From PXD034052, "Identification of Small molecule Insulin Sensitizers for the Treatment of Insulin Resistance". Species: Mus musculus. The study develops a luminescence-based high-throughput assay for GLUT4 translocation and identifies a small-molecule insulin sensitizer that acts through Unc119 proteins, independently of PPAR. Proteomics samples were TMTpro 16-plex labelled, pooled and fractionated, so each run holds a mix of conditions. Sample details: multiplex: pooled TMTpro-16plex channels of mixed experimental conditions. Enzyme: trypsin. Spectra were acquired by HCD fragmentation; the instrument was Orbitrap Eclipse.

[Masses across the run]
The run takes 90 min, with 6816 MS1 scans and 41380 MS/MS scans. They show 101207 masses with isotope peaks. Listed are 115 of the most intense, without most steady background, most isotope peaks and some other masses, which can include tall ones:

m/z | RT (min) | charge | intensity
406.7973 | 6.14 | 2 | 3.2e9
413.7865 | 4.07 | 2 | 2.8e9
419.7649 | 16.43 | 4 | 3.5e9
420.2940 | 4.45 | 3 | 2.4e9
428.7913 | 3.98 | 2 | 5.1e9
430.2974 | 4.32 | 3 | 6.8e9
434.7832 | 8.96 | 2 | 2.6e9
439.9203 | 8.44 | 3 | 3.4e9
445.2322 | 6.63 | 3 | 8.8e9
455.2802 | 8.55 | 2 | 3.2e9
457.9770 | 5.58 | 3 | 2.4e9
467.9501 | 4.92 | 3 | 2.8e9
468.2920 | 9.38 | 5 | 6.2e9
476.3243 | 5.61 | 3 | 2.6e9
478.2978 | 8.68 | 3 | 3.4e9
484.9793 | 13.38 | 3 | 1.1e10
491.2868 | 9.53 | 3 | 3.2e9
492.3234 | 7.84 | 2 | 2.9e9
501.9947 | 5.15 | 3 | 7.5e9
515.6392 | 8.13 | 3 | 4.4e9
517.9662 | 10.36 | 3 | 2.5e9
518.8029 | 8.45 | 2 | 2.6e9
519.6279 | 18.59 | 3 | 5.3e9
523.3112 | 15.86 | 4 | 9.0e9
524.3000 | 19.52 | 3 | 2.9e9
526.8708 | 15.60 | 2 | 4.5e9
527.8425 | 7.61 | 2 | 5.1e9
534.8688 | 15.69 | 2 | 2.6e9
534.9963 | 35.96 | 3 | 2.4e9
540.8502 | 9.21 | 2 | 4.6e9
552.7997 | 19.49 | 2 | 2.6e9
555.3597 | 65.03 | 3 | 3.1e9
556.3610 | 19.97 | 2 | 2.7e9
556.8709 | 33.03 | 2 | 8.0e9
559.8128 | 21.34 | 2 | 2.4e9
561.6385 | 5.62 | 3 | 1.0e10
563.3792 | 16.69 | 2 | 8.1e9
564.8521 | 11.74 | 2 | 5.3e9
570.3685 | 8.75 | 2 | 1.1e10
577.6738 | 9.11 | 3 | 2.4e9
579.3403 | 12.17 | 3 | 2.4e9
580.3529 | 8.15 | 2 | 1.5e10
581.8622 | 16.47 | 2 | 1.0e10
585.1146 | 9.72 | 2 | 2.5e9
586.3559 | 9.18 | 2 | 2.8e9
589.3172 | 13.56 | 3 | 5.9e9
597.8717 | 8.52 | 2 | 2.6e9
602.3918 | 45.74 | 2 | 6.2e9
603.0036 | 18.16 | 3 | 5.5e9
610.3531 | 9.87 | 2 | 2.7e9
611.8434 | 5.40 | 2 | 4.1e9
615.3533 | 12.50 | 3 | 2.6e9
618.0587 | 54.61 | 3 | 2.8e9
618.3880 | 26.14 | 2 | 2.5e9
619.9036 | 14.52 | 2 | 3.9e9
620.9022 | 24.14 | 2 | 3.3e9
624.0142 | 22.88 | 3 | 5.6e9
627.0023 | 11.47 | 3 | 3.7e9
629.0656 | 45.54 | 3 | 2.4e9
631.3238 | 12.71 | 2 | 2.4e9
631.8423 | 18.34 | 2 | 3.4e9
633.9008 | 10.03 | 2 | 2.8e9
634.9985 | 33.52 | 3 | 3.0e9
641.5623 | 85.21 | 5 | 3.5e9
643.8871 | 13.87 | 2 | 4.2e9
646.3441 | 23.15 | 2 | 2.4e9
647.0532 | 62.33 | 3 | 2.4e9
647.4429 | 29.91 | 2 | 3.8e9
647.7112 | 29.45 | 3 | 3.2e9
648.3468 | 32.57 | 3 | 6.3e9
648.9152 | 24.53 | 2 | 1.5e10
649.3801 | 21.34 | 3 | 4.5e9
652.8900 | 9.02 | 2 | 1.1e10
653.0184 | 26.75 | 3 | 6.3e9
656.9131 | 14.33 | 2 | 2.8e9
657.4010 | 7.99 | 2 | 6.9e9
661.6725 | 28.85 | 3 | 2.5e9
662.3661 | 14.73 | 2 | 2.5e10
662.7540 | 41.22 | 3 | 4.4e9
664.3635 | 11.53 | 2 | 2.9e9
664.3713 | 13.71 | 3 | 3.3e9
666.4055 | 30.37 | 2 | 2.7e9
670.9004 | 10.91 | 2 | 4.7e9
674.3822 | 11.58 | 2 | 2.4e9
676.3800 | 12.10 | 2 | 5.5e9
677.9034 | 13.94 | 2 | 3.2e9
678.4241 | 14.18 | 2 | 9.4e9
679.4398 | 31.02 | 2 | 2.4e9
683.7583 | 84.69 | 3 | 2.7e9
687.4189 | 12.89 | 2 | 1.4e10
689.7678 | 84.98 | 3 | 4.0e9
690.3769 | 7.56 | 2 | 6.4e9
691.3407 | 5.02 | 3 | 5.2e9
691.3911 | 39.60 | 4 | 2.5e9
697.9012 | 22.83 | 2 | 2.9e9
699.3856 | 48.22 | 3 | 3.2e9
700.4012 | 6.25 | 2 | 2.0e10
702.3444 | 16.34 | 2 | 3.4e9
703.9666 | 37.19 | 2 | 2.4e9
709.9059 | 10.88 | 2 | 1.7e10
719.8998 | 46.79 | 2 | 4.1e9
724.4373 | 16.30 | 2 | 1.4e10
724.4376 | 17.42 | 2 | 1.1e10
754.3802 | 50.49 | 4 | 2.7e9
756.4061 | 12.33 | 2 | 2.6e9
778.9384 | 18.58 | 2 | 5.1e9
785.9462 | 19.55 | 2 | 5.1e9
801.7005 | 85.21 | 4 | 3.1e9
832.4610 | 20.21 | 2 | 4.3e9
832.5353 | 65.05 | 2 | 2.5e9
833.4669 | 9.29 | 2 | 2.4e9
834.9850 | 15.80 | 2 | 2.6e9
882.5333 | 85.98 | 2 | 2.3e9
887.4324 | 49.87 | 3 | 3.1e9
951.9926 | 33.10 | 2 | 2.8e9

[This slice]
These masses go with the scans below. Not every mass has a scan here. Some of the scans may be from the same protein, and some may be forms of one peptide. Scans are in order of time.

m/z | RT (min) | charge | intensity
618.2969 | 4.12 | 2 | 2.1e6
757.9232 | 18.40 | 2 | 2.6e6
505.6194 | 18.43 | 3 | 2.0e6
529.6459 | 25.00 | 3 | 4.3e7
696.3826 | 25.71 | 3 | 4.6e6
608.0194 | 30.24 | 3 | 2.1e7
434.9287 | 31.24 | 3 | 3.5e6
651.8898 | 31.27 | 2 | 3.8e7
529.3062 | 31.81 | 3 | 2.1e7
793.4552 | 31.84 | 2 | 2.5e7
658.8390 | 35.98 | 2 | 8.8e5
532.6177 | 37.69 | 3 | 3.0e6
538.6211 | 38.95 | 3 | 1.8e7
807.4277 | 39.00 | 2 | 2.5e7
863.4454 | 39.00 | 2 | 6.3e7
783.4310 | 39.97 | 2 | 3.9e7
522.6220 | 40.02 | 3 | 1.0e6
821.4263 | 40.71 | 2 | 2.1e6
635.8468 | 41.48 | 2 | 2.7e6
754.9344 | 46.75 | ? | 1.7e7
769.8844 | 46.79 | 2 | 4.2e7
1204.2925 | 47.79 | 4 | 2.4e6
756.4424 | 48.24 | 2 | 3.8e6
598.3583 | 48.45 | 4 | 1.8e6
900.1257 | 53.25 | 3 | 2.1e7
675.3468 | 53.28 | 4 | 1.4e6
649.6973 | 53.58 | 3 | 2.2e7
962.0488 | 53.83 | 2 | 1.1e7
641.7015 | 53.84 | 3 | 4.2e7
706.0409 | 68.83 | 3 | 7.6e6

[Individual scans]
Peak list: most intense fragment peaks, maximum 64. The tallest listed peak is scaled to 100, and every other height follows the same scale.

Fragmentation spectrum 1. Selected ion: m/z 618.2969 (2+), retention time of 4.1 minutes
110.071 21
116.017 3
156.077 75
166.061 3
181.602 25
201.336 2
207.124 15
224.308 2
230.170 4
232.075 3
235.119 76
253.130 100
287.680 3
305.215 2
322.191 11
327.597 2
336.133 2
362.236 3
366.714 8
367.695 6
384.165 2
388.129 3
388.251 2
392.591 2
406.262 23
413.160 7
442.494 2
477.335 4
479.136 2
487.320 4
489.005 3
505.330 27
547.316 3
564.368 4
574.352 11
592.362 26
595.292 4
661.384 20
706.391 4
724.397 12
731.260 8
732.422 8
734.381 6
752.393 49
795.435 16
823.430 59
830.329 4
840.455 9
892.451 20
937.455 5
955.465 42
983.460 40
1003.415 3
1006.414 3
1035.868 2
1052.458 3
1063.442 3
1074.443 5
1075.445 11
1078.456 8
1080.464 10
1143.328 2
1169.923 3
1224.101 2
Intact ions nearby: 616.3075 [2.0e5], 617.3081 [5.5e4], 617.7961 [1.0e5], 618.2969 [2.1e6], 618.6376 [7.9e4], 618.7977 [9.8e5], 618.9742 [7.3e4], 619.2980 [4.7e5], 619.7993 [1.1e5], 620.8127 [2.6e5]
What each peak is:
- y_1 +H, 156.077
- y_2 +P, 253.130
- y_3 +C[+57.0215], 413.160
- y_6 +SC[+57.0215]A, 731.260
- y_7 +V, 830.329
- b_1 +[+304.2071]-T, 406.262
- b_2 +V, 505.330
- b_3 +S, 592.362
- b_4 +C[+57.0215], 752.393
- b_5 +A, 823.430
- b_6 +C[+57.0215], 983.460
- y_2-H2O, 235.119
- b_2-H2O, 487.320
- b_3-H2O, 574.352
- b_4-H2O, 734.381
- a_2, 477.335
- a_3, 564.368
- a_4, 724.397
- a_5, 795.435
- a_6, 955.465
- internal C[+57.0215]A, 232.075
- internal SC[+57.0215]AC[+57.0215], 479.136
- H immonium, 110.071
- whole tag, 305.215
Putative peptide: [+304.2071]-TVSC[+57.0215]AC[+57.0215]PH (confidence 99%)
Source protein: Prolow-density lipoprotein receptor-related protein 1 (Lrp1, Q91ZX7)

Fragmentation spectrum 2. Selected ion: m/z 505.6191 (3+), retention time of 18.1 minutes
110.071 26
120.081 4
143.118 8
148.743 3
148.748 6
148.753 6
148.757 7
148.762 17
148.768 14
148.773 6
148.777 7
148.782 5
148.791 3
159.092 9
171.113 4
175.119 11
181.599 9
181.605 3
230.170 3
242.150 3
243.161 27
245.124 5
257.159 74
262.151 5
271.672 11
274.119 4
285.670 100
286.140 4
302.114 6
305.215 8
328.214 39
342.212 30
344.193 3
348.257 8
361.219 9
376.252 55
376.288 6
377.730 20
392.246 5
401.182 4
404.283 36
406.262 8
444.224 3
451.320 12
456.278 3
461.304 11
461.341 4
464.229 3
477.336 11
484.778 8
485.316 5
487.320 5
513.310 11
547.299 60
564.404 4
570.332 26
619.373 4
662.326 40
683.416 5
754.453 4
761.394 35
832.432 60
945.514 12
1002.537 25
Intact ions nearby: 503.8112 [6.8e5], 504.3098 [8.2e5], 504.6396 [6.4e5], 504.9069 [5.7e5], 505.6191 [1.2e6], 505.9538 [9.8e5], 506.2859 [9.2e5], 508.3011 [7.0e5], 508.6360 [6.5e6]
What each peak is:
- y_1 +R, 175.119
- y_2 +S, 262.151
- y_3 +V, 361.219
- y_4 +W, 547.299
- y_5 +D, 662.326
- y_6 +V, 761.394
- y_7 +A, 832.432
- y_8 +L, 945.514
- y_9 +G, 1002.537
- b_1 +[+304.2071]-A, 376.252
- b_2 +H, 513.310
- b_2++, 257.159
- b_3 +G, 570.332
- b_3++, 285.670
- b_4 +L, 683.416
- b_4++, 342.212
- b_5 +A, 754.453
- b_5++, 377.730
- b_7++ +VD, 484.778
- y_2-NH3, 245.124
- y_3-NH3, 344.193
- a_1, 348.257
- a_2, 485.316
- internal GL-CO, 143.118
- internal GL, 171.113
- internal GLA, 242.150
- internal DW-CO, 274.119
- internal AVD, 286.140
- internal DW, 302.114
- internal VDW, 401.182
- H immonium, 110.071
- W immonium, 159.092
- whole tag, 305.215
Putative peptide: [+304.2071]-AHGLAVDWVSR (confidence 99%)
Source protein: Prolow-density lipoprotein receptor-related protein 1 (Lrp1, Q91ZX7)

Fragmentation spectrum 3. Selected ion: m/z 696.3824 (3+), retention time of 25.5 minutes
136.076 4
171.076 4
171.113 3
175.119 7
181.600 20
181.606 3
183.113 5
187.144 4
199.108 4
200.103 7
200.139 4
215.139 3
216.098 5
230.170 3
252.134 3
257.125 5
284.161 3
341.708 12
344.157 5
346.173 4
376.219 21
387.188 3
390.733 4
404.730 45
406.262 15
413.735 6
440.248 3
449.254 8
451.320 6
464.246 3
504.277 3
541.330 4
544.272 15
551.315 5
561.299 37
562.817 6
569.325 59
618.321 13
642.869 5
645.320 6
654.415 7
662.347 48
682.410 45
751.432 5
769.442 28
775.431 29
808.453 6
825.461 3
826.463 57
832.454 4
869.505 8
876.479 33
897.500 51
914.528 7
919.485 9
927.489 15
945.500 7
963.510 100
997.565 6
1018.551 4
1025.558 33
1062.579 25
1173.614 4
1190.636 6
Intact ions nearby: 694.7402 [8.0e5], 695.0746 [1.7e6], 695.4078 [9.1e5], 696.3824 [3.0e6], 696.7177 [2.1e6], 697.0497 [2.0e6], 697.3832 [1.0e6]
What each peak is:
- y_1 +R, 175.119
- y_4 +TST, 464.246
- y_5 +P, 561.299
- y_6 +T, 662.347
- y_7 +I, 775.431
- y_8 +T, 876.479
- y_9 +S, 963.510
- y_10 +V, 1062.579
- y_11 +Q, 1190.636
- b_1 +[+304.2071]-T, 406.262
- b_2 +Y, 569.325
- b_3 +L, 682.410
- b_4 +S, 769.442
- b_5 +G, 826.463
- b_6 +A, 897.500
- b_7 +Q, 1025.558
- y_3-NH3, 346.173
- y_5-NH3, 544.272
- y_6-NH3, 645.320
- y_9-H2O, 945.500
- y_11-NH3, 1173.614
- b_2-H2O, 551.315
- b_4-H2O, 751.432
- b_5-H2O, 808.453
- a_2, 541.330
- a_3, 654.415
- a_6, 869.505
- a_7, 997.565
- internal TP-CO, 171.113
- internal TI-CO, 187.144
- internal TP, 199.108
- internal AQ, 200.103
- internal TI, 215.139
- internal SGA, 216.098
- internal GAQ, 257.125
- internal SGAQ, 344.157
- internal TPTS, 387.188
- Y immonium, 136.076
Putative peptide: [+304.2071]-TYLSGAQVSTITPTSTR (confidence 99%)
Source protein: Prolow-density lipoprotein receptor-related protein 1 (Lrp1, Q91ZX7)

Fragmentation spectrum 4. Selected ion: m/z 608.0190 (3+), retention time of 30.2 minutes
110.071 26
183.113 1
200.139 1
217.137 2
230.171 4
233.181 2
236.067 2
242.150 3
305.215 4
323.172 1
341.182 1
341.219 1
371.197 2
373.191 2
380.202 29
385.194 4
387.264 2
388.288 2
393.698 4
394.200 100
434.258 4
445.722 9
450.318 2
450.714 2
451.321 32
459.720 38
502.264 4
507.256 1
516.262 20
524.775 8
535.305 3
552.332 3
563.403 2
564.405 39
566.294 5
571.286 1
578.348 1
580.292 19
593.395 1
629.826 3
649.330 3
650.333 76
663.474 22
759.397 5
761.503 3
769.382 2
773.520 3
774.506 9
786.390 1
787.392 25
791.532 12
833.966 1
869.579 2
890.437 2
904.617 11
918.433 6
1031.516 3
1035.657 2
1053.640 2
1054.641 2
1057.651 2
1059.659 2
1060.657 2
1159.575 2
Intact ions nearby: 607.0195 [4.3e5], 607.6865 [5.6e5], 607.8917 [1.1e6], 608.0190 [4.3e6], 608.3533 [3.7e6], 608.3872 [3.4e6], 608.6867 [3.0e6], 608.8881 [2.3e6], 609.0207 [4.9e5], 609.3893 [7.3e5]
What each peak is:
- y_1 +K[+304.2071], 451.321
- y_2 +L, 564.405
- y_3 +V, 663.474
- y_4 +Q, 791.532
- y_5 +L, 904.617
- y_6 +M, 1035.657
- b_1 +[+304.2071]-E, 434.258
- b_2 +T, 535.305
- b_3 +D, 650.333
- b_4 +H, 787.392
- b_4++, 394.200
- b_5 +M, 918.433
- b_5++, 459.720
- b_6 +L, 1031.516
- b_6++, 516.262
- b_7 +Q, 1159.575
- b_7++, 580.292
- b_8++ +V, 629.826
- y_4-H2O, 773.520
- y_4-NH3, 774.506
- y_7-NH3++, 578.348
- b_4-H2O, 769.382
- b_4-H2O++, 385.194
- b_5-H2O++, 450.714
- b_6-H2O++, 507.256
- b_7-H2O++, 571.286
- a_4, 759.397
- a_5, 890.437
- internal LQ, 242.150
- internal LQV, 341.219
- internal MLQ, 373.191
- H immonium, 110.071
- whole tag, 305.215
Putative peptide: [+304.2071]-ETDHMLQVLK[+304.2071] (confidence 99%)
Source protein: Utrophin (Utrn, E9Q6R7)

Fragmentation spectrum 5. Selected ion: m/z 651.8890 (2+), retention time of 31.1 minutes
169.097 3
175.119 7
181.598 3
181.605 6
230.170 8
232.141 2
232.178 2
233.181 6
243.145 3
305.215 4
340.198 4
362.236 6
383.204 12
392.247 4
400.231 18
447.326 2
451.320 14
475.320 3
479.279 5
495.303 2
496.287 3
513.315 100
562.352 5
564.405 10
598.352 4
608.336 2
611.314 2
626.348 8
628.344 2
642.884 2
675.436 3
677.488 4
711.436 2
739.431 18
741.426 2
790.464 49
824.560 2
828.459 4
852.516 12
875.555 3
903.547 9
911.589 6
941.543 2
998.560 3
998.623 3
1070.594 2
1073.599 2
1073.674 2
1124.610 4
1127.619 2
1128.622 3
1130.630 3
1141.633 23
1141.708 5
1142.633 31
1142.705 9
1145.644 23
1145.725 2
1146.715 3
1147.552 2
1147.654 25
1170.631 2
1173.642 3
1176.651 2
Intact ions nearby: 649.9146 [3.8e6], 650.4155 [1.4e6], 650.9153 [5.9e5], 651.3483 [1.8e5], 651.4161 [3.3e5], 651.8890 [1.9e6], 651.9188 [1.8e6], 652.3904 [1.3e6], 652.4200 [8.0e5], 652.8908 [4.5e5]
What each peak is:
- y_1 +R, 175.119
- y_2 +G, 232.141
- y_4 +PA, 400.231
- y_5 +I, 513.315
- y_6 +D, 628.344
- y_7 +L, 741.426
- y_8 +S, 828.459
- y_9 +L, 941.543
- b_1 +[+304.2071]-G, 362.236
- b_2 +L, 475.320
- b_3 +S, 562.352
- b_4 +L, 675.436
- b_5 +D, 790.464
- b_6 +I, 903.547
- y_4-NH3, 383.204
- y_5-NH3, 496.287
- y_6-NH3, 611.314
- a_2, 447.326
- a_6, 875.555
- prec-H2O++, 642.884
- internal PA, 169.097
- whole tag, 305.215
Putative peptide: [+304.2071]-GLSLDIPAGR (confidence 99%)
Source protein: Prolow-density lipoprotein receptor-related protein 1 (Lrp1, Q91ZX7)

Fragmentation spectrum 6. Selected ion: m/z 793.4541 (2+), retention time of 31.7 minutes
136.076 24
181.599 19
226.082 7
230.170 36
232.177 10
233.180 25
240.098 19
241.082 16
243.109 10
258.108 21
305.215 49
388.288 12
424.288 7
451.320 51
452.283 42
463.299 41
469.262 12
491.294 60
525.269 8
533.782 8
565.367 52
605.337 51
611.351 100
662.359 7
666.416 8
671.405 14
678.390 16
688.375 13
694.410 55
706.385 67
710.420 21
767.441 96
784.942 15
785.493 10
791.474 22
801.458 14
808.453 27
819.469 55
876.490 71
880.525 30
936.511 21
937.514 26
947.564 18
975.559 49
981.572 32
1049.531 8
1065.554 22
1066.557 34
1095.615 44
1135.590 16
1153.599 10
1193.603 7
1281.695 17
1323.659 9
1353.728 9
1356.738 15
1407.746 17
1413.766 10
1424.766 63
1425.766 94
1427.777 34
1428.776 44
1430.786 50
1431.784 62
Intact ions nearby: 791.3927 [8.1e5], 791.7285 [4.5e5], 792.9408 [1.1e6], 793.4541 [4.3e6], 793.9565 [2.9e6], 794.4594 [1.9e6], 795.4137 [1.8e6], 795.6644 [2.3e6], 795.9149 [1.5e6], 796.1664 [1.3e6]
What each peak is:
- y_1 +K[+304.2071], 451.320
- y_2 +C[+57.0215], 611.351
- y_3 +V, 710.420
- y_4 +G, 767.441
- y_5 +L, 880.525
- y_6 +T, 981.572
- y_7 +N, 1095.615
- b_1 +[+304.2071]-W, 491.294
- b_2 +N, 605.337
- b_3 +T, 706.385
- b_4 +L, 819.469
- b_5 +G, 876.490
- b_6 +V, 975.559
- b_7 +C[+57.0215], 1135.590
- b_3-H2O, 688.375
- b_4-H2O, 801.458
- a_1, 463.299
- a_3, 678.390
- a_4, 791.474
- a_6, 947.564
- prec-NH3++, 784.942
- whole tag, 305.215
Putative peptide: [+304.2071]-WNTLGVC[+57.0215]K[+304.2071] (confidence 99%)
Source protein: Small ribosomal subunit protein RACK1 (Rack1, P68040)

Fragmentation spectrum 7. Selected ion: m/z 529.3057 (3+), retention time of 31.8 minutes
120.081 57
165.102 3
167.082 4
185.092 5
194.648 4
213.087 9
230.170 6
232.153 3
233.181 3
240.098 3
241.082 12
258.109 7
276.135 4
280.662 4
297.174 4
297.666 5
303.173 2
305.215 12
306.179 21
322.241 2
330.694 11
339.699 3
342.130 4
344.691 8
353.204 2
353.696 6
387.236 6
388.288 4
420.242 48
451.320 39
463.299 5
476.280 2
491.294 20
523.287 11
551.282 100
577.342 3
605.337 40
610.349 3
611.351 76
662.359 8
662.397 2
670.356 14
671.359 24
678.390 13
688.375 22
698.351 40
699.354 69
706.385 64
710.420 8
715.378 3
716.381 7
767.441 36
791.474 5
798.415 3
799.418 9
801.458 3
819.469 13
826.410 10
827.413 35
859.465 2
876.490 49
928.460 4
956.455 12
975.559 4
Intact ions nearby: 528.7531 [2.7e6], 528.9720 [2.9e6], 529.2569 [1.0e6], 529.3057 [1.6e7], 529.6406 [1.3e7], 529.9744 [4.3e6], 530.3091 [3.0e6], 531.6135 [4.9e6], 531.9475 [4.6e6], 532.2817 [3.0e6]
Same neutral mass as scan 6, in a different charge state and at about the same time. The peaks in common include scan 6's b_3, b_4, b_5, b_6, y_1, y_2, y_3 and y_4.
What each peak is:
- y_1 +K[+304.2071], 451.320
- y_2 +C[+57.0215], 611.351
- y_2++, 306.179
- y_3 +V, 710.420
- y_4 +G, 767.441
- b_1 +[+304.2071]-W, 491.294
- b_2 +N, 605.337
- b_3 +T, 706.385
- b_4 +L, 819.469
- b_5 +G, 876.490
- b_6 +V, 975.559
- y_2-NH3++, 297.666
- b_3-H2O, 688.375
- b_4-H2O, 801.458
- b_5-NH3, 859.465
- a_1, 463.299
- a_2, 577.342
- a_3, 678.390
- a_4, 791.474
- whole tag, 305.215
Putative peptide: [+304.2071]-WNTLGVC[+57.0215]K[+304.2071] (confidence 99%)
Source protein: Small ribosomal subunit protein RACK1 (Rack1, P68040)

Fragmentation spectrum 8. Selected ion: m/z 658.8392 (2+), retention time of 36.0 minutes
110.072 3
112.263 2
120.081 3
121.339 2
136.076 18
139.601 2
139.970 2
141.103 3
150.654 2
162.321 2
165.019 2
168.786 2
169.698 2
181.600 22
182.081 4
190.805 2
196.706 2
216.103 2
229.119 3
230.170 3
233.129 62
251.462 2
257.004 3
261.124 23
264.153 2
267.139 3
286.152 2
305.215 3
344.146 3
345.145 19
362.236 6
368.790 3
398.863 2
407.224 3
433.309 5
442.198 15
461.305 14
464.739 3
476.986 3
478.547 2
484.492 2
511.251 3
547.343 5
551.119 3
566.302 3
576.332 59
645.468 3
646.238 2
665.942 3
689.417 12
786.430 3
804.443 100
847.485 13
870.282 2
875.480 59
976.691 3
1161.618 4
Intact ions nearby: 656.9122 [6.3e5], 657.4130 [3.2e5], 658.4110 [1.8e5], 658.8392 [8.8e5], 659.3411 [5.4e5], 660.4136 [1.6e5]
What each peak is:
- y_1 +Y, 182.081
- y_2 +Y, 345.145
- y_3 +P, 442.198
- b_1 +[+304.2071]-G, 362.236
- b_2 +V, 461.305
- b_3 +D, 576.332
- b_4 +L, 689.417
- b_5 +D, 804.443
- b_6 +A, 875.480
- b_5-H2O, 786.430
- a_2, 433.309
- a_6, 847.485
- internal DL, 229.119
- internal PY-CO, 233.129
- internal PY, 261.124
- internal DLD, 344.146
- Y immonium, 136.076
- whole tag, 305.215
Putative peptide: [+304.2071]-GVDLDAPYY (confidence 99%)
Source protein: Prolow-density lipoprotein receptor-related protein 1 (Lrp1, Q91ZX7)

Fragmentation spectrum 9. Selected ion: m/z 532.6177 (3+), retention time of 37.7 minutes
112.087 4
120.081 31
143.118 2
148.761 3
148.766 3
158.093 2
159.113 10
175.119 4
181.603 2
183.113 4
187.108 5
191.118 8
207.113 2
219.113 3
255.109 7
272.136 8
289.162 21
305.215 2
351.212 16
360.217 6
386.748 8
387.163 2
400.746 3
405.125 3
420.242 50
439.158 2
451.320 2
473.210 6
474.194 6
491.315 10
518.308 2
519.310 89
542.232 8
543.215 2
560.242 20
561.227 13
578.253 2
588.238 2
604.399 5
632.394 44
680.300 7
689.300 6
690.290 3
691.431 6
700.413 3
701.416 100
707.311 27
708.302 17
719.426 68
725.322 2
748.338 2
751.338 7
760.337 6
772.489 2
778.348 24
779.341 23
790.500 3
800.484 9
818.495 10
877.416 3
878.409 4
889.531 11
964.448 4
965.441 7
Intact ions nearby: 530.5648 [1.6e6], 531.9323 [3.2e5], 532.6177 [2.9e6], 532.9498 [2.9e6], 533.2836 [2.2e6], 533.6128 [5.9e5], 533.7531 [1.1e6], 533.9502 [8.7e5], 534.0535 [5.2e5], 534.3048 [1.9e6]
What each peak is:
- y_1 +R, 175.119
- y_2 +N, 289.162
- y_4 +S[-18.0106]D, 473.210
- y_5 +S, 560.242
- y_6 +F, 707.311
- y_7 +A, 778.348
- y_8 +V, 877.416
- y_9 +S, 964.448
- b_1 +[+304.2071]-D, 420.242
- b_2 +V, 519.310
- b_3 +L, 632.394
- b_4 +S, 719.426
- b_5 +V, 818.495
- b_6 +A, 889.531
- y_1-NH3, 158.093
- y_2-NH3, 272.136
- y_3-NH3, 387.163
- y_5-H2O, 542.232
- y_5-NH3, 543.215
- y_6-H2O, 689.300
- y_6-NH3, 690.290
- y_7-H2O, 760.337
- b_4-H2O, 701.416
- b_5-H2O, 800.484
- a_2, 491.315
- a_3, 604.399
- a_4, 691.431
- a_5, 790.500
- internal SV-CO, 159.113
- internal SV, 187.108
- internal AF-CO, 191.118
- internal AF, 219.113
- R-NH3 immonium, 112.087
- F immonium, 120.081
- whole tag, 305.215
Putative peptide: [+304.2071]-DVLSVAFSS[-18.0106]DNR (confidence 45%); alternatively [+304.2071]-DVLSVAFS[-18.0106]SDNR (confidence 45%)
The peaks do not settle the modification site.
Source protein: Small ribosomal subunit protein RACK1 (Rack1, P68040)

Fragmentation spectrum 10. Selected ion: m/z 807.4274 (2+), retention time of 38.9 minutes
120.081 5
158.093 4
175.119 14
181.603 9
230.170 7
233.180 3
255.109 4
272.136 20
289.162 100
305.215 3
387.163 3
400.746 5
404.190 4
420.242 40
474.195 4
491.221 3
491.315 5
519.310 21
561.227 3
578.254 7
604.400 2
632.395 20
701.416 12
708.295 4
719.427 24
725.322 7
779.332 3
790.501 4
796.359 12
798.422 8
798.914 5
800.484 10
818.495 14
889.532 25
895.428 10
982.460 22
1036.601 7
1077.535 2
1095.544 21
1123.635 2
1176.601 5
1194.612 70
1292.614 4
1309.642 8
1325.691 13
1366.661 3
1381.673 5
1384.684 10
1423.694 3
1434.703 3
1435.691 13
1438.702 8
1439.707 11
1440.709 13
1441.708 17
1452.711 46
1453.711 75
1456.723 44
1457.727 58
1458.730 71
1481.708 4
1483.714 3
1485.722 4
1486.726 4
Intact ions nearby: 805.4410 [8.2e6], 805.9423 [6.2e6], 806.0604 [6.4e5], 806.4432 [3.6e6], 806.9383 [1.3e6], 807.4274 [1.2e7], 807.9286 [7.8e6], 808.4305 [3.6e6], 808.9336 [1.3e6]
What each peak is:
- y_1 +R, 175.119
- y_2 +N, 289.162
- y_3 +D, 404.190
- y_4 +S, 491.221
- y_5 +S, 578.254
- y_6 +F, 725.322
- y_7 +A, 796.359
- y_8 +V, 895.428
- y_9 +S, 982.460
- y_10 +L, 1095.544
- y_11 +V, 1194.612
- b_1 +[+304.2071]-D, 420.242
- b_2 +V, 519.310
- b_3 +L, 632.395
- b_4 +S, 719.427
- b_5 +V, 818.495
- b_6 +A, 889.532
- b_7 +F, 1036.601
- b_8 +S, 1123.635
- b_10 +SD, 1325.691
- y_1-NH3, 158.093
- y_2-NH3, 272.136
- y_3-NH3, 387.163
- y_4-NH3, 474.195
- y_5-NH3, 561.227
- y_6-NH3, 708.295
- y_7-NH3, 779.332
- y_10-H2O, 1077.535
- y_11-H2O, 1176.601
- b_4-H2O, 701.416
- b_5-H2O, 800.484
- a_2, 491.315
- a_3, 604.400
- a_5, 790.501
- prec-H2O++, 798.422
- prec-NH3++, 798.914
- F immonium, 120.081
- whole tag, 305.215
Putative peptide: [+304.2071]-DVLSVAFSSDNR (confidence 99%)
Source protein: Small ribosomal subunit protein RACK1 (Rack1, P68040)

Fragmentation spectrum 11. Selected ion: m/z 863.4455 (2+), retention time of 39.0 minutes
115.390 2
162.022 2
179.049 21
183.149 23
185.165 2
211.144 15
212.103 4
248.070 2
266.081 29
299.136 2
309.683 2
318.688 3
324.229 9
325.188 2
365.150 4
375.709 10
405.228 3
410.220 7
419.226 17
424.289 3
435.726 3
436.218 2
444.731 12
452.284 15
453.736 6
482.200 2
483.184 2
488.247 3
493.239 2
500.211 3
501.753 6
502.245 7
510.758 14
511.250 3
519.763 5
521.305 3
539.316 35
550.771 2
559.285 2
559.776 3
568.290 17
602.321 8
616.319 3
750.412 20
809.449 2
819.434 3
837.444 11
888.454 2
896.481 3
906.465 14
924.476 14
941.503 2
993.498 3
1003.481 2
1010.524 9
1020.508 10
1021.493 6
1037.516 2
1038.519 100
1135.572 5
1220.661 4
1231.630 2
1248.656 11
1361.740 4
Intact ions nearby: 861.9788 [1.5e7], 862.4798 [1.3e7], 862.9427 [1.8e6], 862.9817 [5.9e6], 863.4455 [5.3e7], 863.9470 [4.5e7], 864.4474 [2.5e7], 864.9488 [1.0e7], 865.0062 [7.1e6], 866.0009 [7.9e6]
What each peak is:
- y_1 +C[+57.0215], 179.049
- y_2 +S, 266.081
- y_3 +V, 365.150
- b_1 +[+304.2071]-F, 452.284
- b_2 +S, 539.316
- b_4 +PN, 750.412
- b_5 +S, 837.444
- b_6 +S, 924.476
- b_7 +N, 1038.519
- b_8 +P, 1135.572
- b_9 +I, 1248.656
- b_10 +I, 1361.740
- y_2-H2O, 248.070
- b_2-H2O, 521.305
- b_5-H2O, 819.434
- b_6-H2O, 906.465
- b_7-H2O, 1020.508
- b_7-NH3, 1021.493
- b_9-NH3, 1231.630
- a_1, 424.289
- a_5, 809.449
- a_6, 896.481
- a_7, 1010.524
- a_9, 1220.661
- internal PI-CO, 183.149
- internal PI, 211.144
- internal PN, 212.103
- internal SPN, 299.136
- internal PII, 324.229
- internal NPI, 325.188
- internal PNSSN, 500.211
Putative peptide: [+304.2071]-FSPNSSNPIIVSC[+57.0215] (confidence 99%)
Source protein: Small ribosomal subunit protein RACK1 (Rack1, P68040)

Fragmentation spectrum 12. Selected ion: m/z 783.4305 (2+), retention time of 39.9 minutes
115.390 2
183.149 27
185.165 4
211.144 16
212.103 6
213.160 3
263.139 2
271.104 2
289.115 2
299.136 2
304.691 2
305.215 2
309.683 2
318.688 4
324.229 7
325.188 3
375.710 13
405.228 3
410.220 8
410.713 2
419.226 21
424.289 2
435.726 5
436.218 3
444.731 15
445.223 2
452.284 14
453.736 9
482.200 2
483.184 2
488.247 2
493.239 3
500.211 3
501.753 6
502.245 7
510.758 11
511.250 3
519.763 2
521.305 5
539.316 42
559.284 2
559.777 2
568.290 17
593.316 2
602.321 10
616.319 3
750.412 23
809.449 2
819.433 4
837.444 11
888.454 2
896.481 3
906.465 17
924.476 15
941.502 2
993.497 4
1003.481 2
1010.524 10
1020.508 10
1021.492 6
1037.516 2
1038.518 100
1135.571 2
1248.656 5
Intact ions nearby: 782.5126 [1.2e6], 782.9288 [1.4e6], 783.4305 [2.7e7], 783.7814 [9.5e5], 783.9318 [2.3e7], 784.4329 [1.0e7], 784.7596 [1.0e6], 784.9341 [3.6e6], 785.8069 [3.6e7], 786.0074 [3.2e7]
Against scan 11, this peptide measures about 160.03 Da lighter. Recurring here: scan 11's b_1, b_2, b_4, b_5, b_6, b_7, b_8 and b_9.
What each peak is:
- b_1 +[+304.2071]-F, 452.284
- b_2 +S, 539.316
- b_4 +PN, 750.412
- b_5 +S, 837.444
- b_6 +S, 924.476
- b_7 +N, 1038.518
- b_8 +P, 1135.571
- b_9 +I, 1248.656
- y_10-NH3, 1010.524
- b_2-H2O, 521.305
- b_5-H2O, 819.433
- b_6-H2O, 906.465
- b_7-H2O, 1020.508
- b_7-NH3, 1021.492
- a_1, 424.289
- a_5, 809.449
- a_6, 896.481
- internal PI-CO, 183.149
- internal IV-CO, 185.165
- internal PI, 211.144
- internal PN, 212.103
- internal IV, 213.160
- internal NSS-H2O, 271.104
- internal NSS, 289.115
- internal SPN, 299.136
- internal PII, 324.229
- internal NPI, 325.188
- internal PNSSN, 500.211
- whole tag, 305.215
Putative peptide: [+304.2071]-FSPNSSNPIIVS (confidence 99%)
Source protein: Small ribosomal subunit protein RACK1 (Rack1, P68040)

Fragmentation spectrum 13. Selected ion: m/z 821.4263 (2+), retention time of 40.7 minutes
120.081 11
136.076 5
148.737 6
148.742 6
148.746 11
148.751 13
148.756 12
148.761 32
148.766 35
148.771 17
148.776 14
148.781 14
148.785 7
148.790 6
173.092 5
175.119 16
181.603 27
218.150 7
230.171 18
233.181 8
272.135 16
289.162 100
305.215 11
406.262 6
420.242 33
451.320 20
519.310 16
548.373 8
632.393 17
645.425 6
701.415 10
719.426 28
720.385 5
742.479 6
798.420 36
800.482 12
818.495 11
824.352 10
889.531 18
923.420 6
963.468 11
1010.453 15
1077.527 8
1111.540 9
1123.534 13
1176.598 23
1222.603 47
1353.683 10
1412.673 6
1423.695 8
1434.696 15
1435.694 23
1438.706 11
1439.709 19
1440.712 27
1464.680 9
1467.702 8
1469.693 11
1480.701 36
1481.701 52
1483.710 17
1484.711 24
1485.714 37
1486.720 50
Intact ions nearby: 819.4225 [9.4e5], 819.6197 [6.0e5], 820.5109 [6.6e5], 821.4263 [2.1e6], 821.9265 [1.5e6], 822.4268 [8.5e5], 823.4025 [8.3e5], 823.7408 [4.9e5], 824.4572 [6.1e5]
What each peak is:
- y_1 +R, 175.119
- y_2 +N, 289.162
- y_7, 824.352
- y_8 +V, 923.420
- y_9 +S, 1010.453
- y_10 +L, 1123.534
- y_11 +V, 1222.603
- b_1 +[+304.2071]-D, 420.242
- b_2 +V, 519.310
- b_3 +L, 632.393
- b_4 +S, 719.426
- b_5 +V, 818.495
- b_6 +A, 889.531
- b_10, 1353.683
- y_2-NH3, 272.135
- b_4-H2O, 701.415
- b_5-H2O, 800.482
- F immonium, 120.081
- whole tag, 305.215
Putative peptide: [+304.2071]-DVLSVAFS[+27.9949]SDNR (confidence 45%); alternatively [+304.2071]-DVLSVAFSS[+27.9949]DNR (confidence 45%)
The peaks do not settle the modification site.
Source protein: Small ribosomal subunit protein RACK1 (Rack1, P68040)

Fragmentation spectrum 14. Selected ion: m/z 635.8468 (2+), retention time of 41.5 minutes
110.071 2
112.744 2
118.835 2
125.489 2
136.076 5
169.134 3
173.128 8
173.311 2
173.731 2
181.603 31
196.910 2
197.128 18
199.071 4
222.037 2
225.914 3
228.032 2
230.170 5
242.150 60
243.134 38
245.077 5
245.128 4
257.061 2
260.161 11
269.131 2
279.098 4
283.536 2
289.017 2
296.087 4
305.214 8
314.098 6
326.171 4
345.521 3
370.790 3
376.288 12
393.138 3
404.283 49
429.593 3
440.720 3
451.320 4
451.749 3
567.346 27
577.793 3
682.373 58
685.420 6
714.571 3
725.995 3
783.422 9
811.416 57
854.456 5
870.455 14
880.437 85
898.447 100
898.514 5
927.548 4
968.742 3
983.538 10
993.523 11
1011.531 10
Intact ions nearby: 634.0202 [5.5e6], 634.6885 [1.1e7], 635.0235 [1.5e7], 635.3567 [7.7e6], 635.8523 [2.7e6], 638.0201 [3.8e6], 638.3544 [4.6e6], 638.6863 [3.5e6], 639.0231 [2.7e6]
What each peak is:
- y_2 +QL, 260.161
- b_1 +[+304.2071]-V, 404.283
- b_2 +Y, 567.346
- b_3 +D, 682.373
- b_4 +E, 811.416
- b_5 +S, 898.447
- b_6 +I, 1011.531
- y_2-H2O, 242.150
- y_2-NH3, 243.134
- b_5-H2O, 880.437
- b_6-H2O, 993.523
- a_1, 376.288
- a_4, 783.422
- a_5, 870.455
- a_6, 983.538
- internal DE, 245.077
- internal YD, 279.098
- Y immonium, 136.076
- whole tag, 305.214
Putative peptide: [+304.2071]-VYDESIQL (confidence 99%)
Source protein: Prolow-density lipoprotein receptor-related protein 1 (Lrp1, Q91ZX7)

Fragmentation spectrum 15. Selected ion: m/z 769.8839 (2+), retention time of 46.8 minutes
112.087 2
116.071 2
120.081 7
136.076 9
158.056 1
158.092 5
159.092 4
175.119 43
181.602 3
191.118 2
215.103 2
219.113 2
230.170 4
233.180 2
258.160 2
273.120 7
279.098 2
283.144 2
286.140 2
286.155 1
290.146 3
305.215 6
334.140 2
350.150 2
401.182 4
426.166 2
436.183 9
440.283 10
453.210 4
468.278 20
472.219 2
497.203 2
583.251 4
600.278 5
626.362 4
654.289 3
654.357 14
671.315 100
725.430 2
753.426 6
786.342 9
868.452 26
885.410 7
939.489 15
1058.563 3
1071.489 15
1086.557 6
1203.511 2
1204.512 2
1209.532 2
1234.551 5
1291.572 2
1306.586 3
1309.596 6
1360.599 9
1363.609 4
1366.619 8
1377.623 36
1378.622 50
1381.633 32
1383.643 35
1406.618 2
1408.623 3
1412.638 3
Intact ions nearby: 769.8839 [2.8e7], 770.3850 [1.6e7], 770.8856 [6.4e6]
What each peak is:
- y_1 +R, 175.119
- y_2 +D, 290.146
- y_3 +Y, 453.210
- y_4 +F, 600.278
- y_5 +A, 671.315
- y_6 +D, 786.342
- y_7 +V, 885.410
- y_8 +W, 1071.489
- b_1 +[+304.2071]-Y, 468.278
- b_2 +W, 654.357
- b_3 +V, 753.426
- b_4 +D, 868.452
- b_5 +A, 939.489
- b_6 +F, 1086.557
- y_1-NH3, 158.092
- y_2-NH3, 273.120
- y_3-NH3, 436.183
- y_4-NH3, 583.251
- y_5-NH3, 654.289
- a_1, 440.283
- a_2, 626.362
- a_3, 725.430
- a_6, 1058.563
- internal AF-CO, 191.118
- internal VD, 215.103
- internal AF, 219.113
- internal WV-CO, 258.160
- internal YD, 279.098
- internal VDA, 286.140
- internal WV, 286.155
- internal DAF, 334.140
- internal WVD, 401.182
- internal FYD, 426.166
- internal WVDA, 472.219
- internal DAFY, 497.203
- R-NH3 immonium, 112.087
- F immonium, 120.081
- Y immonium, 136.076
- W immonium, 159.092
- whole tag, 305.215
Putative peptide: [+304.2071]-YWVDAFYDR (confidence 99%)
Source protein: Prolow-density lipoprotein receptor-related protein 1 (Lrp1, Q91ZX7)

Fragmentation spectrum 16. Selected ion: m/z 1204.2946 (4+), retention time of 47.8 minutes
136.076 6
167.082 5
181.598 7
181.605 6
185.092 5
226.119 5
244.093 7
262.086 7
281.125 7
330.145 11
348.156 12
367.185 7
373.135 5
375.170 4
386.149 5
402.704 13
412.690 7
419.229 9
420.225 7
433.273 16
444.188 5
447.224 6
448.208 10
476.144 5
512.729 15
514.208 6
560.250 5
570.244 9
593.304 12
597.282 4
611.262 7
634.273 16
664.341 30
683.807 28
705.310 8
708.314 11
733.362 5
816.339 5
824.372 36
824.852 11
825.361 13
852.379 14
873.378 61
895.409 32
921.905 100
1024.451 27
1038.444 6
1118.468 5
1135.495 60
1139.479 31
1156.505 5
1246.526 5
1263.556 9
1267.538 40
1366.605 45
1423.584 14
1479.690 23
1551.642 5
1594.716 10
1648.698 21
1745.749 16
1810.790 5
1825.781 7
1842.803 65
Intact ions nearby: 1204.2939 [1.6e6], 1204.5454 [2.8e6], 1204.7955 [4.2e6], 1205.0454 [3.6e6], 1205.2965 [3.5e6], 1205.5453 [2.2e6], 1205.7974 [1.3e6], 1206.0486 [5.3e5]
What each peak is:
- y_5, 634.273
- y_6 +A, 705.310
- y_7 +F, 852.379
- y_9 +GE, 1038.444
- y_10 +P, 1135.495
- y_11 +Q, 1263.556
- y_12 +C[+57.0215], 1423.584
- y_13 +Q, 1551.642
- y_14 +P, 1648.698
- y_14++, 824.852
- y_15 +P, 1745.749
- y_15++, 873.378
- y_16 +P, 1842.803
- y_16++, 921.905
- b_1 +[+304.2071]-Q, 433.273
- b_2 +C[+57.0215], 593.304
- b_3 +A, 664.341
- b_4 +C[+57.0215], 824.372
- b_5 +A, 895.409
- b_6 +E, 1024.451
- b_7 +D, 1139.479
- b_8 +Q, 1267.538
- b_9 +V, 1366.605
- b_10 +L, 1479.690
- b_11 +D, 1594.716
- b_13 +TD, 1810.790
- y_10-NH3, 1118.468
- y_11-NH3, 1246.526
- y_14-NH3++, 816.339
- y_16-NH3, 1825.781
- internal PS-H2O, 167.082
- internal PS, 185.092
- internal PQ, 226.119
- internal DQ, 244.093
- internal TC[+57.0215], 262.086
- internal PSY-H2O, 330.145
- internal PSY, 348.156
- internal EDQ, 373.135
- internal TC[+57.0215]L, 375.170
- internal PQC[+57.0215], 386.149
- internal PPPQ, 420.225
- internal PSYV, 447.224
- internal C[+57.0215]AED, 476.144
- internal PQC[+57.0215]Q, 514.208
- internal PPQC[+57.0215]Q, 611.262
- internal PPPQC[+57.0215]Q, 708.314
- Y immonium, 136.076
- y_14++ M+1, 825.361
Putative peptide: [+304.2071]-QC[+57.0215]AC[+57.0215]AEDQVLDTDGVTC[+57.0215]LANPSYVPPPQC[+57.0215]QPGEFAC[+57.0215]ANNR (confidence 99%)
Source protein: Prolow-density lipoprotein receptor-related protein 1 (Lrp1, Q91ZX7)

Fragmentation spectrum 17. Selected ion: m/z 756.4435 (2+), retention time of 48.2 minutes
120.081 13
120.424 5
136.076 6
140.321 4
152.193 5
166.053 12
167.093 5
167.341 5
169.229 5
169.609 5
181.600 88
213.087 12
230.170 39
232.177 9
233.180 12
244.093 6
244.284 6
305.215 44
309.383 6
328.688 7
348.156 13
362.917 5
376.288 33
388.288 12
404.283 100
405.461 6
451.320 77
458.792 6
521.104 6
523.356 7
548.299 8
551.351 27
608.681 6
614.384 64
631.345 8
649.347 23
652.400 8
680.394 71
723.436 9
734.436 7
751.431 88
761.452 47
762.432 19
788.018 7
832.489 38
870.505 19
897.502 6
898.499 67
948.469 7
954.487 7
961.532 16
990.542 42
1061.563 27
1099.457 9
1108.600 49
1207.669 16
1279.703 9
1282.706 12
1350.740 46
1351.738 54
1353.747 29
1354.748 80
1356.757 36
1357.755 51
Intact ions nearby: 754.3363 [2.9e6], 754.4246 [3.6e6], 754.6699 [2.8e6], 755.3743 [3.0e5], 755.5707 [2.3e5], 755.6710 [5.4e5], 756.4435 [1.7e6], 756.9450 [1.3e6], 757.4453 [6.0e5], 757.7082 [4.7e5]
What each peak is:
- y_1 +K[+304.2071], 451.320
- y_2 +Y, 614.384
- y_3 +F, 761.452
- y_4 +A, 832.489
- y_5 +E, 961.532
- y_6 +F, 1108.600
- b_1 +[+304.2071]-V, 404.283
- b_2 +F, 551.351
- b_3 +E, 680.394
- b_4 +A, 751.431
- b_5 +F, 898.499
- b_6 +Y, 1061.563
- a_1, 376.288
- a_2, 523.356
- a_3, 652.400
- a_4, 723.436
- a_5, 870.505
- internal FEA, 348.156
- F immonium, 120.081
- Y immonium, 136.076
- whole tag, 305.215
Putative peptide: [+304.2071]-VFEAFYK[+304.2071] (confidence 99%)
Source protein: Cullin-4B (Cul4b, A2A432) (or a close relative)

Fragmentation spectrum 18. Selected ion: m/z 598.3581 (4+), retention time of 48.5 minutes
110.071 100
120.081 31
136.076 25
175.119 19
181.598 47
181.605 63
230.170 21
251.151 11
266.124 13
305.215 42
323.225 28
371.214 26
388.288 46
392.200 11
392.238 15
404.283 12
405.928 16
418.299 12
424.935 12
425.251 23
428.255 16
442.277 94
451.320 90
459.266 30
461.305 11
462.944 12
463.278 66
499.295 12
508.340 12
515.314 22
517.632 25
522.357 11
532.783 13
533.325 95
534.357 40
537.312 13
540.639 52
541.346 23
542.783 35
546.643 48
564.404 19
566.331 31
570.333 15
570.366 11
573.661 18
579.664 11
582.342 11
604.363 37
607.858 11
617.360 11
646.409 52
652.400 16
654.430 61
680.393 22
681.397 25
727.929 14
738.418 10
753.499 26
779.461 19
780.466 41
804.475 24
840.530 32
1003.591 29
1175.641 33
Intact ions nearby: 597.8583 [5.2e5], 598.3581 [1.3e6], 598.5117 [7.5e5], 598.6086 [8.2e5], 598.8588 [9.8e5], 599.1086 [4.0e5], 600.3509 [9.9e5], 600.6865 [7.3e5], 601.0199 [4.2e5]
What each peak is:
- y_1 +R, 175.119
- y_4 +PGL, 442.277
- y_5 +V, 541.346
- y_6 +L, 654.430
- y_7 +V, 753.499
- y_8 +S, 840.530
- y_9 +Y, 1003.591
- y_11 +GD, 1175.641
- y_12++ +K[+304.2071], 804.475
- y_13+++ +H, 582.342
- b_1 +[+304.2071]-I, 418.299
- b_2 +D, 533.325
- b_3 +L, 646.409
- b_4++ +H, 392.238
- b_5+++ +K[+304.2071], 405.928
- b_6+++ +G, 424.935
- b_7+++ +D, 463.278
- b_8+++ +Y, 517.632
- b_9+++ +S, 546.643
- b_10+++ +V, 579.664
- b_11+++ +L, 617.360
- y_4-NH3, 425.251
- b_2-H2O, 515.314
- internal LH, 251.151
- internal HK[+304.2071], 570.366
- H immonium, 110.071
- Y immonium, 136.076
- whole tag, 305.215
Putative peptide: [+304.2071]-IDLHK[+304.2071]GDYSVLVPGLR (confidence 99%)
Source protein: Prolow-density lipoprotein receptor-related protein 1 (Lrp1, Q91ZX7)

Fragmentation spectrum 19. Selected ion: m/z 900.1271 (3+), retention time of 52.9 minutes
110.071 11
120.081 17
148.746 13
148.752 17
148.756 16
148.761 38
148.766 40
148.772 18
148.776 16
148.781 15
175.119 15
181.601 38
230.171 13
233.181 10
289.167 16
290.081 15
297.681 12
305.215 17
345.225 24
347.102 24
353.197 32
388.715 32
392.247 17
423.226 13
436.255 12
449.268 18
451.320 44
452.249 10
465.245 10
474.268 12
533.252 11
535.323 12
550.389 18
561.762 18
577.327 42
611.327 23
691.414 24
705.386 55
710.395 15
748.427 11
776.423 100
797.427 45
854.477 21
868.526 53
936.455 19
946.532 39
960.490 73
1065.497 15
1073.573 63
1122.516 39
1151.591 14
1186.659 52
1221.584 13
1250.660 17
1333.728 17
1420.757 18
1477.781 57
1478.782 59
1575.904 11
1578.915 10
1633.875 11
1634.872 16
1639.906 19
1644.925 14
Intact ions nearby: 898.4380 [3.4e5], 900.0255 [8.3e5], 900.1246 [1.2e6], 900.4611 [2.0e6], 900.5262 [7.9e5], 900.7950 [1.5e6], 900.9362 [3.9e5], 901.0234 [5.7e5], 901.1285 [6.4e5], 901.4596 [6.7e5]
What each peak is:
- y_1 +R, 175.119
- y_3 +GI, 345.225
- y_4 +E, 474.268
- y_5 +H, 611.327
- y_6 +V, 710.395
- y_7 +S, 797.427
- y_8 +Y, 960.490
- y_9 +L, 1073.573
- y_10 +L, 1186.659
- y_11 +F, 1333.728
- y_12 +S, 1420.757
- y_13 +G, 1477.781
- y_15 +GV, 1633.875
- b_1 +[+304.2071]-S, 392.247
- b_2 +G, 449.268
- b_3 +Q, 577.327
- b_4 +Q, 705.386
- b_5 +A, 776.423
- b_6 +C[+57.0215], 936.455
- b_7 +E, 1065.497
- b_8 +G, 1122.516
- b_9 +V, 1221.584
- a_5, 748.427
- internal C[+57.0215]E, 290.081
- internal C[+57.0215]EG, 347.102
- H immonium, 110.071
- F immonium, 120.081
- whole tag, 305.215
- y_13 M+1, 1478.782
- y_15 M+1, 1634.872
Putative peptide: [+304.2071]-SGQQAC[+57.0215]EGVGSFLLYSVHEGIR (confidence 99%)
Source protein: Prolow-density lipoprotein receptor-related protein 1 (Lrp1, Q91ZX7)

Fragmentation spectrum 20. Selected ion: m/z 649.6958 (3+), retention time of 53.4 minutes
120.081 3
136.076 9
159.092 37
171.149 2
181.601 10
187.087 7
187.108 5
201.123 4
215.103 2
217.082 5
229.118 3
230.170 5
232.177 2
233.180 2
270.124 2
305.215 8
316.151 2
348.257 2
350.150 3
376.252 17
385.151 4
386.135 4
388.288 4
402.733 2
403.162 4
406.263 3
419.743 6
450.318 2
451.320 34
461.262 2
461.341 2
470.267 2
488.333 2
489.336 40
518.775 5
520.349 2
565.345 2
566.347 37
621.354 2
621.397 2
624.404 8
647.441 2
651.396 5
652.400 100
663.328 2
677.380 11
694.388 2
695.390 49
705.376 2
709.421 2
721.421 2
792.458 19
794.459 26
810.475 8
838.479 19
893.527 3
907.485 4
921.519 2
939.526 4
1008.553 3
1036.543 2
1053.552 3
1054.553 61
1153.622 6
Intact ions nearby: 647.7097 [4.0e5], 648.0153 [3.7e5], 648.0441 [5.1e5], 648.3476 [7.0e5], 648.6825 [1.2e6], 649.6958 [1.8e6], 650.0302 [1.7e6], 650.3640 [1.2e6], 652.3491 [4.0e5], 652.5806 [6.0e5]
What each peak is:
- y_1 +K[+304.2071], 451.320
- y_2 +D, 566.347
- y_3 +E, 695.390
- y_4 +V, 794.459
- y_5 +V, 893.527
- y_6 +D, 1008.553
- b_1 +[+304.2071]-A, 376.252
- b_2 +L, 489.336
- b_3 +Y, 652.400
- b_4 +W, 838.479
- b_5 +T, 939.526
- b_6 +D, 1054.553
- b_7 +V, 1153.622
- y_3-H2O, 677.380
- b_5-H2O, 921.519
- b_6-H2O, 1036.543
- a_1, 348.257
- a_2, 461.341
- a_3, 624.404
- internal DV-CO, 187.108
- internal VE-CO, 201.123
- internal DV, 215.103
- internal TD, 217.082
- internal VE, 229.118
- internal TDV, 316.151
- internal YW, 350.150
- internal WTD-H2O, 385.151
- internal WTD, 403.162
- Y immonium, 136.076
- W immonium, 159.092
- whole tag, 305.215
Putative peptide: [+304.2071]-ALYWTDVVEDK[+304.2071] (confidence 99%)
Source protein: Prolow-density lipoprotein receptor-related protein 1 (Lrp1, Q91ZX7)

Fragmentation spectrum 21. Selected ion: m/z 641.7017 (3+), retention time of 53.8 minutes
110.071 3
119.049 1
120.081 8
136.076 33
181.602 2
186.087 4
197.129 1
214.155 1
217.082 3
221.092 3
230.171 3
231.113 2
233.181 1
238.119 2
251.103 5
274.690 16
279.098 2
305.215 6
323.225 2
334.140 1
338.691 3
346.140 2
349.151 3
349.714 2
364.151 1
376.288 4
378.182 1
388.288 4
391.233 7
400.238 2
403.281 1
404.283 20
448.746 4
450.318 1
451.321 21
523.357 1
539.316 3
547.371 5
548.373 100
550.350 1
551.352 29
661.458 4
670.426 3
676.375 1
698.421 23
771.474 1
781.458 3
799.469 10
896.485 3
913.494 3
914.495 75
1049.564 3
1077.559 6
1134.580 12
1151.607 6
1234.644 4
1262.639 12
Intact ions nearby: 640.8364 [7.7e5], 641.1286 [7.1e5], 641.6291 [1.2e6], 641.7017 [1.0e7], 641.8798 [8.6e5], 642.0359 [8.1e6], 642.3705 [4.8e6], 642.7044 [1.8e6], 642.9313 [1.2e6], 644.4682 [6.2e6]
What each peak is:
- y_1 +K[+304.2071], 451.321
- y_2 +P, 548.373
- y_2++, 274.690
- y_3 +I, 661.458
- b_1 +[+304.2071]-V, 404.283
- b_2 +F, 551.352
- b_3 +F, 698.421
- b_4 +T, 799.469
- b_5 +D, 914.495
- b_6 +Y, 1077.559
- b_7 +G, 1134.580
- b_8 +Q, 1262.639
- b_4-H2O, 781.458
- b_5-H2O, 896.485
- a_1, 376.288
- a_2, 523.357
- a_3, 670.426
- a_4, 771.474
- a_6, 1049.564
- a_8, 1234.644
- internal GQ, 186.087
- internal TD, 217.082
- internal YG, 221.092
- internal DY-CO, 251.103
- internal DY, 279.098
- internal FTD-H2O, 346.140
- internal YGQ, 349.151
- internal FTD, 364.151
- F immonium, 120.081
- Y immonium, 136.076
- whole tag, 305.215
Putative peptide: [+304.2071]-VFFTDYGQIPK[+304.2071] (confidence 99%)
Source protein: Prolow-density lipoprotein receptor-related protein 1 (Lrp1, Q91ZX7)

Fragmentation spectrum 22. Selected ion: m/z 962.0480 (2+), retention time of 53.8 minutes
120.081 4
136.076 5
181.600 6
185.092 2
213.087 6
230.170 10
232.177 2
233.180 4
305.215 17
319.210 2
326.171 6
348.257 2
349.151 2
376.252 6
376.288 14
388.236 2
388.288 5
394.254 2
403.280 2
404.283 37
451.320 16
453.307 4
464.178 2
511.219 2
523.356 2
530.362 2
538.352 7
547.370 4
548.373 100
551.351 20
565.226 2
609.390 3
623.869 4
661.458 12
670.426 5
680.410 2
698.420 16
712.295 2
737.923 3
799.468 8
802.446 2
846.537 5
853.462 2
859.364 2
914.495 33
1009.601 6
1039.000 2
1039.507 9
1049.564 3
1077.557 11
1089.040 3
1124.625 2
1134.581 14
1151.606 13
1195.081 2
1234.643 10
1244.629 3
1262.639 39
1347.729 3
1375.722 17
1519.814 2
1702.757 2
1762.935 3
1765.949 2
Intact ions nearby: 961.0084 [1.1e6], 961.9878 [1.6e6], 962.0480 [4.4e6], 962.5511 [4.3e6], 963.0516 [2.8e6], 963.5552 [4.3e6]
Same neutral mass as scan 21, at another charge and at about the same time. Recurring here: scan 21's b_4, b_5, b_6, b_7, b_8, y_1, y_2 and y_3.
What each peak is:
- y_1 +K[+304.2071], 451.320
- y_2 +P, 548.373
- y_3 +I, 661.458
- y_5 +GQ, 846.537
- y_6 +Y, 1009.601
- y_7 +D, 1124.625
- y_10 +FFT, 1519.814
- b_1 +[+304.2071]-V, 404.283
- b_2 +F, 551.351
- b_3 +F, 698.420
- b_4 +T, 799.468
- b_5 +D, 914.495
- b_6 +Y, 1077.557
- b_7 +G, 1134.581
- b_8 +Q, 1262.639
- b_9 +I, 1375.722
- y_2-H2O, 530.362
- b_3-H2O, 680.410
- b_8-H2O, 1244.629
- a_1, 376.288
- a_2, 523.356
- a_3, 670.426
- a_6, 1049.564
- a_8, 1234.643
- a_9, 1347.729
- internal YGQ, 349.151
- internal DYGQ, 464.178
- internal FFTD, 511.219
- F immonium, 120.081
- Y immonium, 136.076
- whole tag, 305.215
Putative peptide: [+304.2071]-VFFTDYGQIPK[+304.2071] (confidence 99%)
Source protein: Prolow-density lipoprotein receptor-related protein 1 (Lrp1, Q91ZX7)

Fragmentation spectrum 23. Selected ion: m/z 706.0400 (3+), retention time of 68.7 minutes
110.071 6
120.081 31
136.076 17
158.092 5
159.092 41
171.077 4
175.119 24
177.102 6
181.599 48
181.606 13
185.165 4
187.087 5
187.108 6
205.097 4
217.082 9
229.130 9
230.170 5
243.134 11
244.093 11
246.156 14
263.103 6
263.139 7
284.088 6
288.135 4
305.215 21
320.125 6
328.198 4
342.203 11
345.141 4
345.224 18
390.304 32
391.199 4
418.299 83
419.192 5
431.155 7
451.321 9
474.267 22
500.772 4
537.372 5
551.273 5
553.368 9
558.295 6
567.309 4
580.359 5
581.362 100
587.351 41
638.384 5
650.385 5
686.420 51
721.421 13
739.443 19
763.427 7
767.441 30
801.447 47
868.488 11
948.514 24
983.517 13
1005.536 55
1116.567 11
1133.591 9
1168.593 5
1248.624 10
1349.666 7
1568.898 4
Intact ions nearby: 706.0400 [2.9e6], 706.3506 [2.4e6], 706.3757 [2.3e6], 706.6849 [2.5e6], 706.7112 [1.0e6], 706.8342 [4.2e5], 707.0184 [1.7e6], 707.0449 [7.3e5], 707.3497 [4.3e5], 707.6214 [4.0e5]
What each peak is:
- y_1 +R, 175.119
- y_2 +A, 246.156
- y_3 +V, 345.224
- y_4 +E, 474.267
- y_5 +I, 587.351
- y_6 +V, 686.420
- y_7 +D, 801.447
- y_8 +F, 948.514
- y_9 +G, 1005.536
- y_10 +Q, 1133.591
- y_11 +D, 1248.624
- y_12 +T, 1349.666
- b_1 +[+304.2071]-I, 418.299
- b_2 +Y, 581.362
- b_3 +W, 767.441
- b_4 +T, 868.488
- b_5 +D, 983.517
- b_7 +QG, 1168.593
- y_1-NH3, 158.092
- y_2-NH3, 229.130
- y_3-NH3, 328.198
- y_10-NH3, 1116.567
- y_10-H2O++, 558.295
- a_1, 390.304
- a_2, 553.368
- a_3, 739.443
- internal GF-CO, 177.102
- internal GF, 205.097
- internal TD, 217.082
- internal IE, 243.134
- internal DQ, 244.093
- internal FD, 263.103
- internal WT, 288.135
- internal GFD, 320.125
- internal VIE, 342.203
- internal TDQ, 345.141
- internal GFDV, 419.192
- F immonium, 120.081
- Y immonium, 136.076
- W immonium, 159.092
- whole tag, 305.215
Putative peptide: [+304.2071]-IYWTDQGFDVIEVAR (confidence 99%)
Source protein: Prolow-density lipoprotein receptor-related protein 1 (Lrp1, Q91ZX7)

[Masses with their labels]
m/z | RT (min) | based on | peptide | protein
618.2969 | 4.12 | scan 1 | [+304.2071]-TVSC[+57.0215]AC[+57.0215]PH | Lrp1
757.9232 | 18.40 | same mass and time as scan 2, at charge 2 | [+304.2071]-AHGLAVDWVSR | Lrp1
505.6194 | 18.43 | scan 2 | [+304.2071]-AHGLAVDWVSR | Lrp1
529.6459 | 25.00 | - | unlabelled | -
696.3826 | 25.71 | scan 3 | [+304.2071]-TYLSGAQVSTITPTSTR | Lrp1
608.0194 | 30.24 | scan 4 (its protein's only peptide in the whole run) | [+304.2071]-ETDHMLQVLK[+304.2071] | Utrn (rests on one peptide)
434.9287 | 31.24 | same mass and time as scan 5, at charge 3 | [+304.2071]-GLSLDIPAGR | Lrp1
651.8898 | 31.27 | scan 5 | [+304.2071]-GLSLDIPAGR | Lrp1
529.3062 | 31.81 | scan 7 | [+304.2071]-WNTLGVC[+57.0215]K[+304.2071] | Rack1
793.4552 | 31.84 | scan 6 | [+304.2071]-WNTLGVC[+57.0215]K[+304.2071] | Rack1
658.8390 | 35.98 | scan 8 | [+304.2071]-GVDLDAPYY | Lrp1
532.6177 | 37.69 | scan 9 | [+304.2071]-DVLSVAFSS[-18.0106]DNR (site uncertain) | Rack1
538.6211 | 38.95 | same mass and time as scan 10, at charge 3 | [+304.2071]-DVLSVAFSSDNR | Rack1
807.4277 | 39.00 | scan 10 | [+304.2071]-DVLSVAFSSDNR | Rack1
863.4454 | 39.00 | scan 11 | [+304.2071]-FSPNSSNPIIVSC[+57.0215] | Rack1
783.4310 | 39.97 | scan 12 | [+304.2071]-FSPNSSNPIIVS | Rack1
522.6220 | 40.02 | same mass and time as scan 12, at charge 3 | [+304.2071]-FSPNSSNPIIVS | Rack1
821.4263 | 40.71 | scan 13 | [+304.2071]-DVLSVAFS[+27.9949]SDNR (site uncertain) | Rack1
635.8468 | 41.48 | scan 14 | [+304.2071]-VYDESIQL | Lrp1
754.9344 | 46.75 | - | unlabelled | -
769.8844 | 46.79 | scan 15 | [+304.2071]-YWVDAFYDR | Lrp1
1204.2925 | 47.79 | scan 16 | [+304.2071]-QC[+57.0215]AC[+57.0215]AEDQVLDTDGVTC[+57.0215]LANPSYVPPPQC[+57.0215]QPGEFAC[+57.0215]ANNR | Lrp1
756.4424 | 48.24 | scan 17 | [+304.2071]-VFEAFYK[+304.2071] | Cul4b (or a close relative)
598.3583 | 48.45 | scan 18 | [+304.2071]-IDLHK[+304.2071]GDYSVLVPGLR | Lrp1
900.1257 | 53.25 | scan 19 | [+304.2071]-SGQQAC[+57.0215]EGVGSFLLYSVHEGIR | Lrp1
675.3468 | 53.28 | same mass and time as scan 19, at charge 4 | [+304.2071]-SGQQAC[+57.0215]EGVGSFLLYSVHEGIR | Lrp1
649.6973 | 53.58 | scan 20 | [+304.2071]-ALYWTDVVEDK[+304.2071] | Lrp1
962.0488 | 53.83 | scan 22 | [+304.2071]-VFFTDYGQIPK[+304.2071] | Lrp1
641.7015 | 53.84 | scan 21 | [+304.2071]-VFFTDYGQIPK[+304.2071] | Lrp1
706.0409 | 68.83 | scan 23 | [+304.2071]-IYWTDQGFDVIEVAR | Lrp1

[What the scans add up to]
- Scans 1, 2, 3, 5, 8, 14, 15, 16, 18, 19, 20, 21, 22 and 23: 13 peptides of Prolow-density lipoprotein receptor-related protein 1 (Lrp1, Q91ZX7). These scans cover residues 213-229, 338-348, 704-713, 715-723, 827-866, 1283-1298, 1311-1321, 1561-1568, 1596-1604, 1661-1671, 1836-1843, 1882-1903 and 1980-1994 of its 4545 residues.
- Scans 6, 7, 9, 10, 11, 12 and 13: 4 peptides of Small ribosomal subunit protein RACK1 (Rack1, P68040). These scans cover residues 107-118, 132-139 and 156-168 of its 317 residues.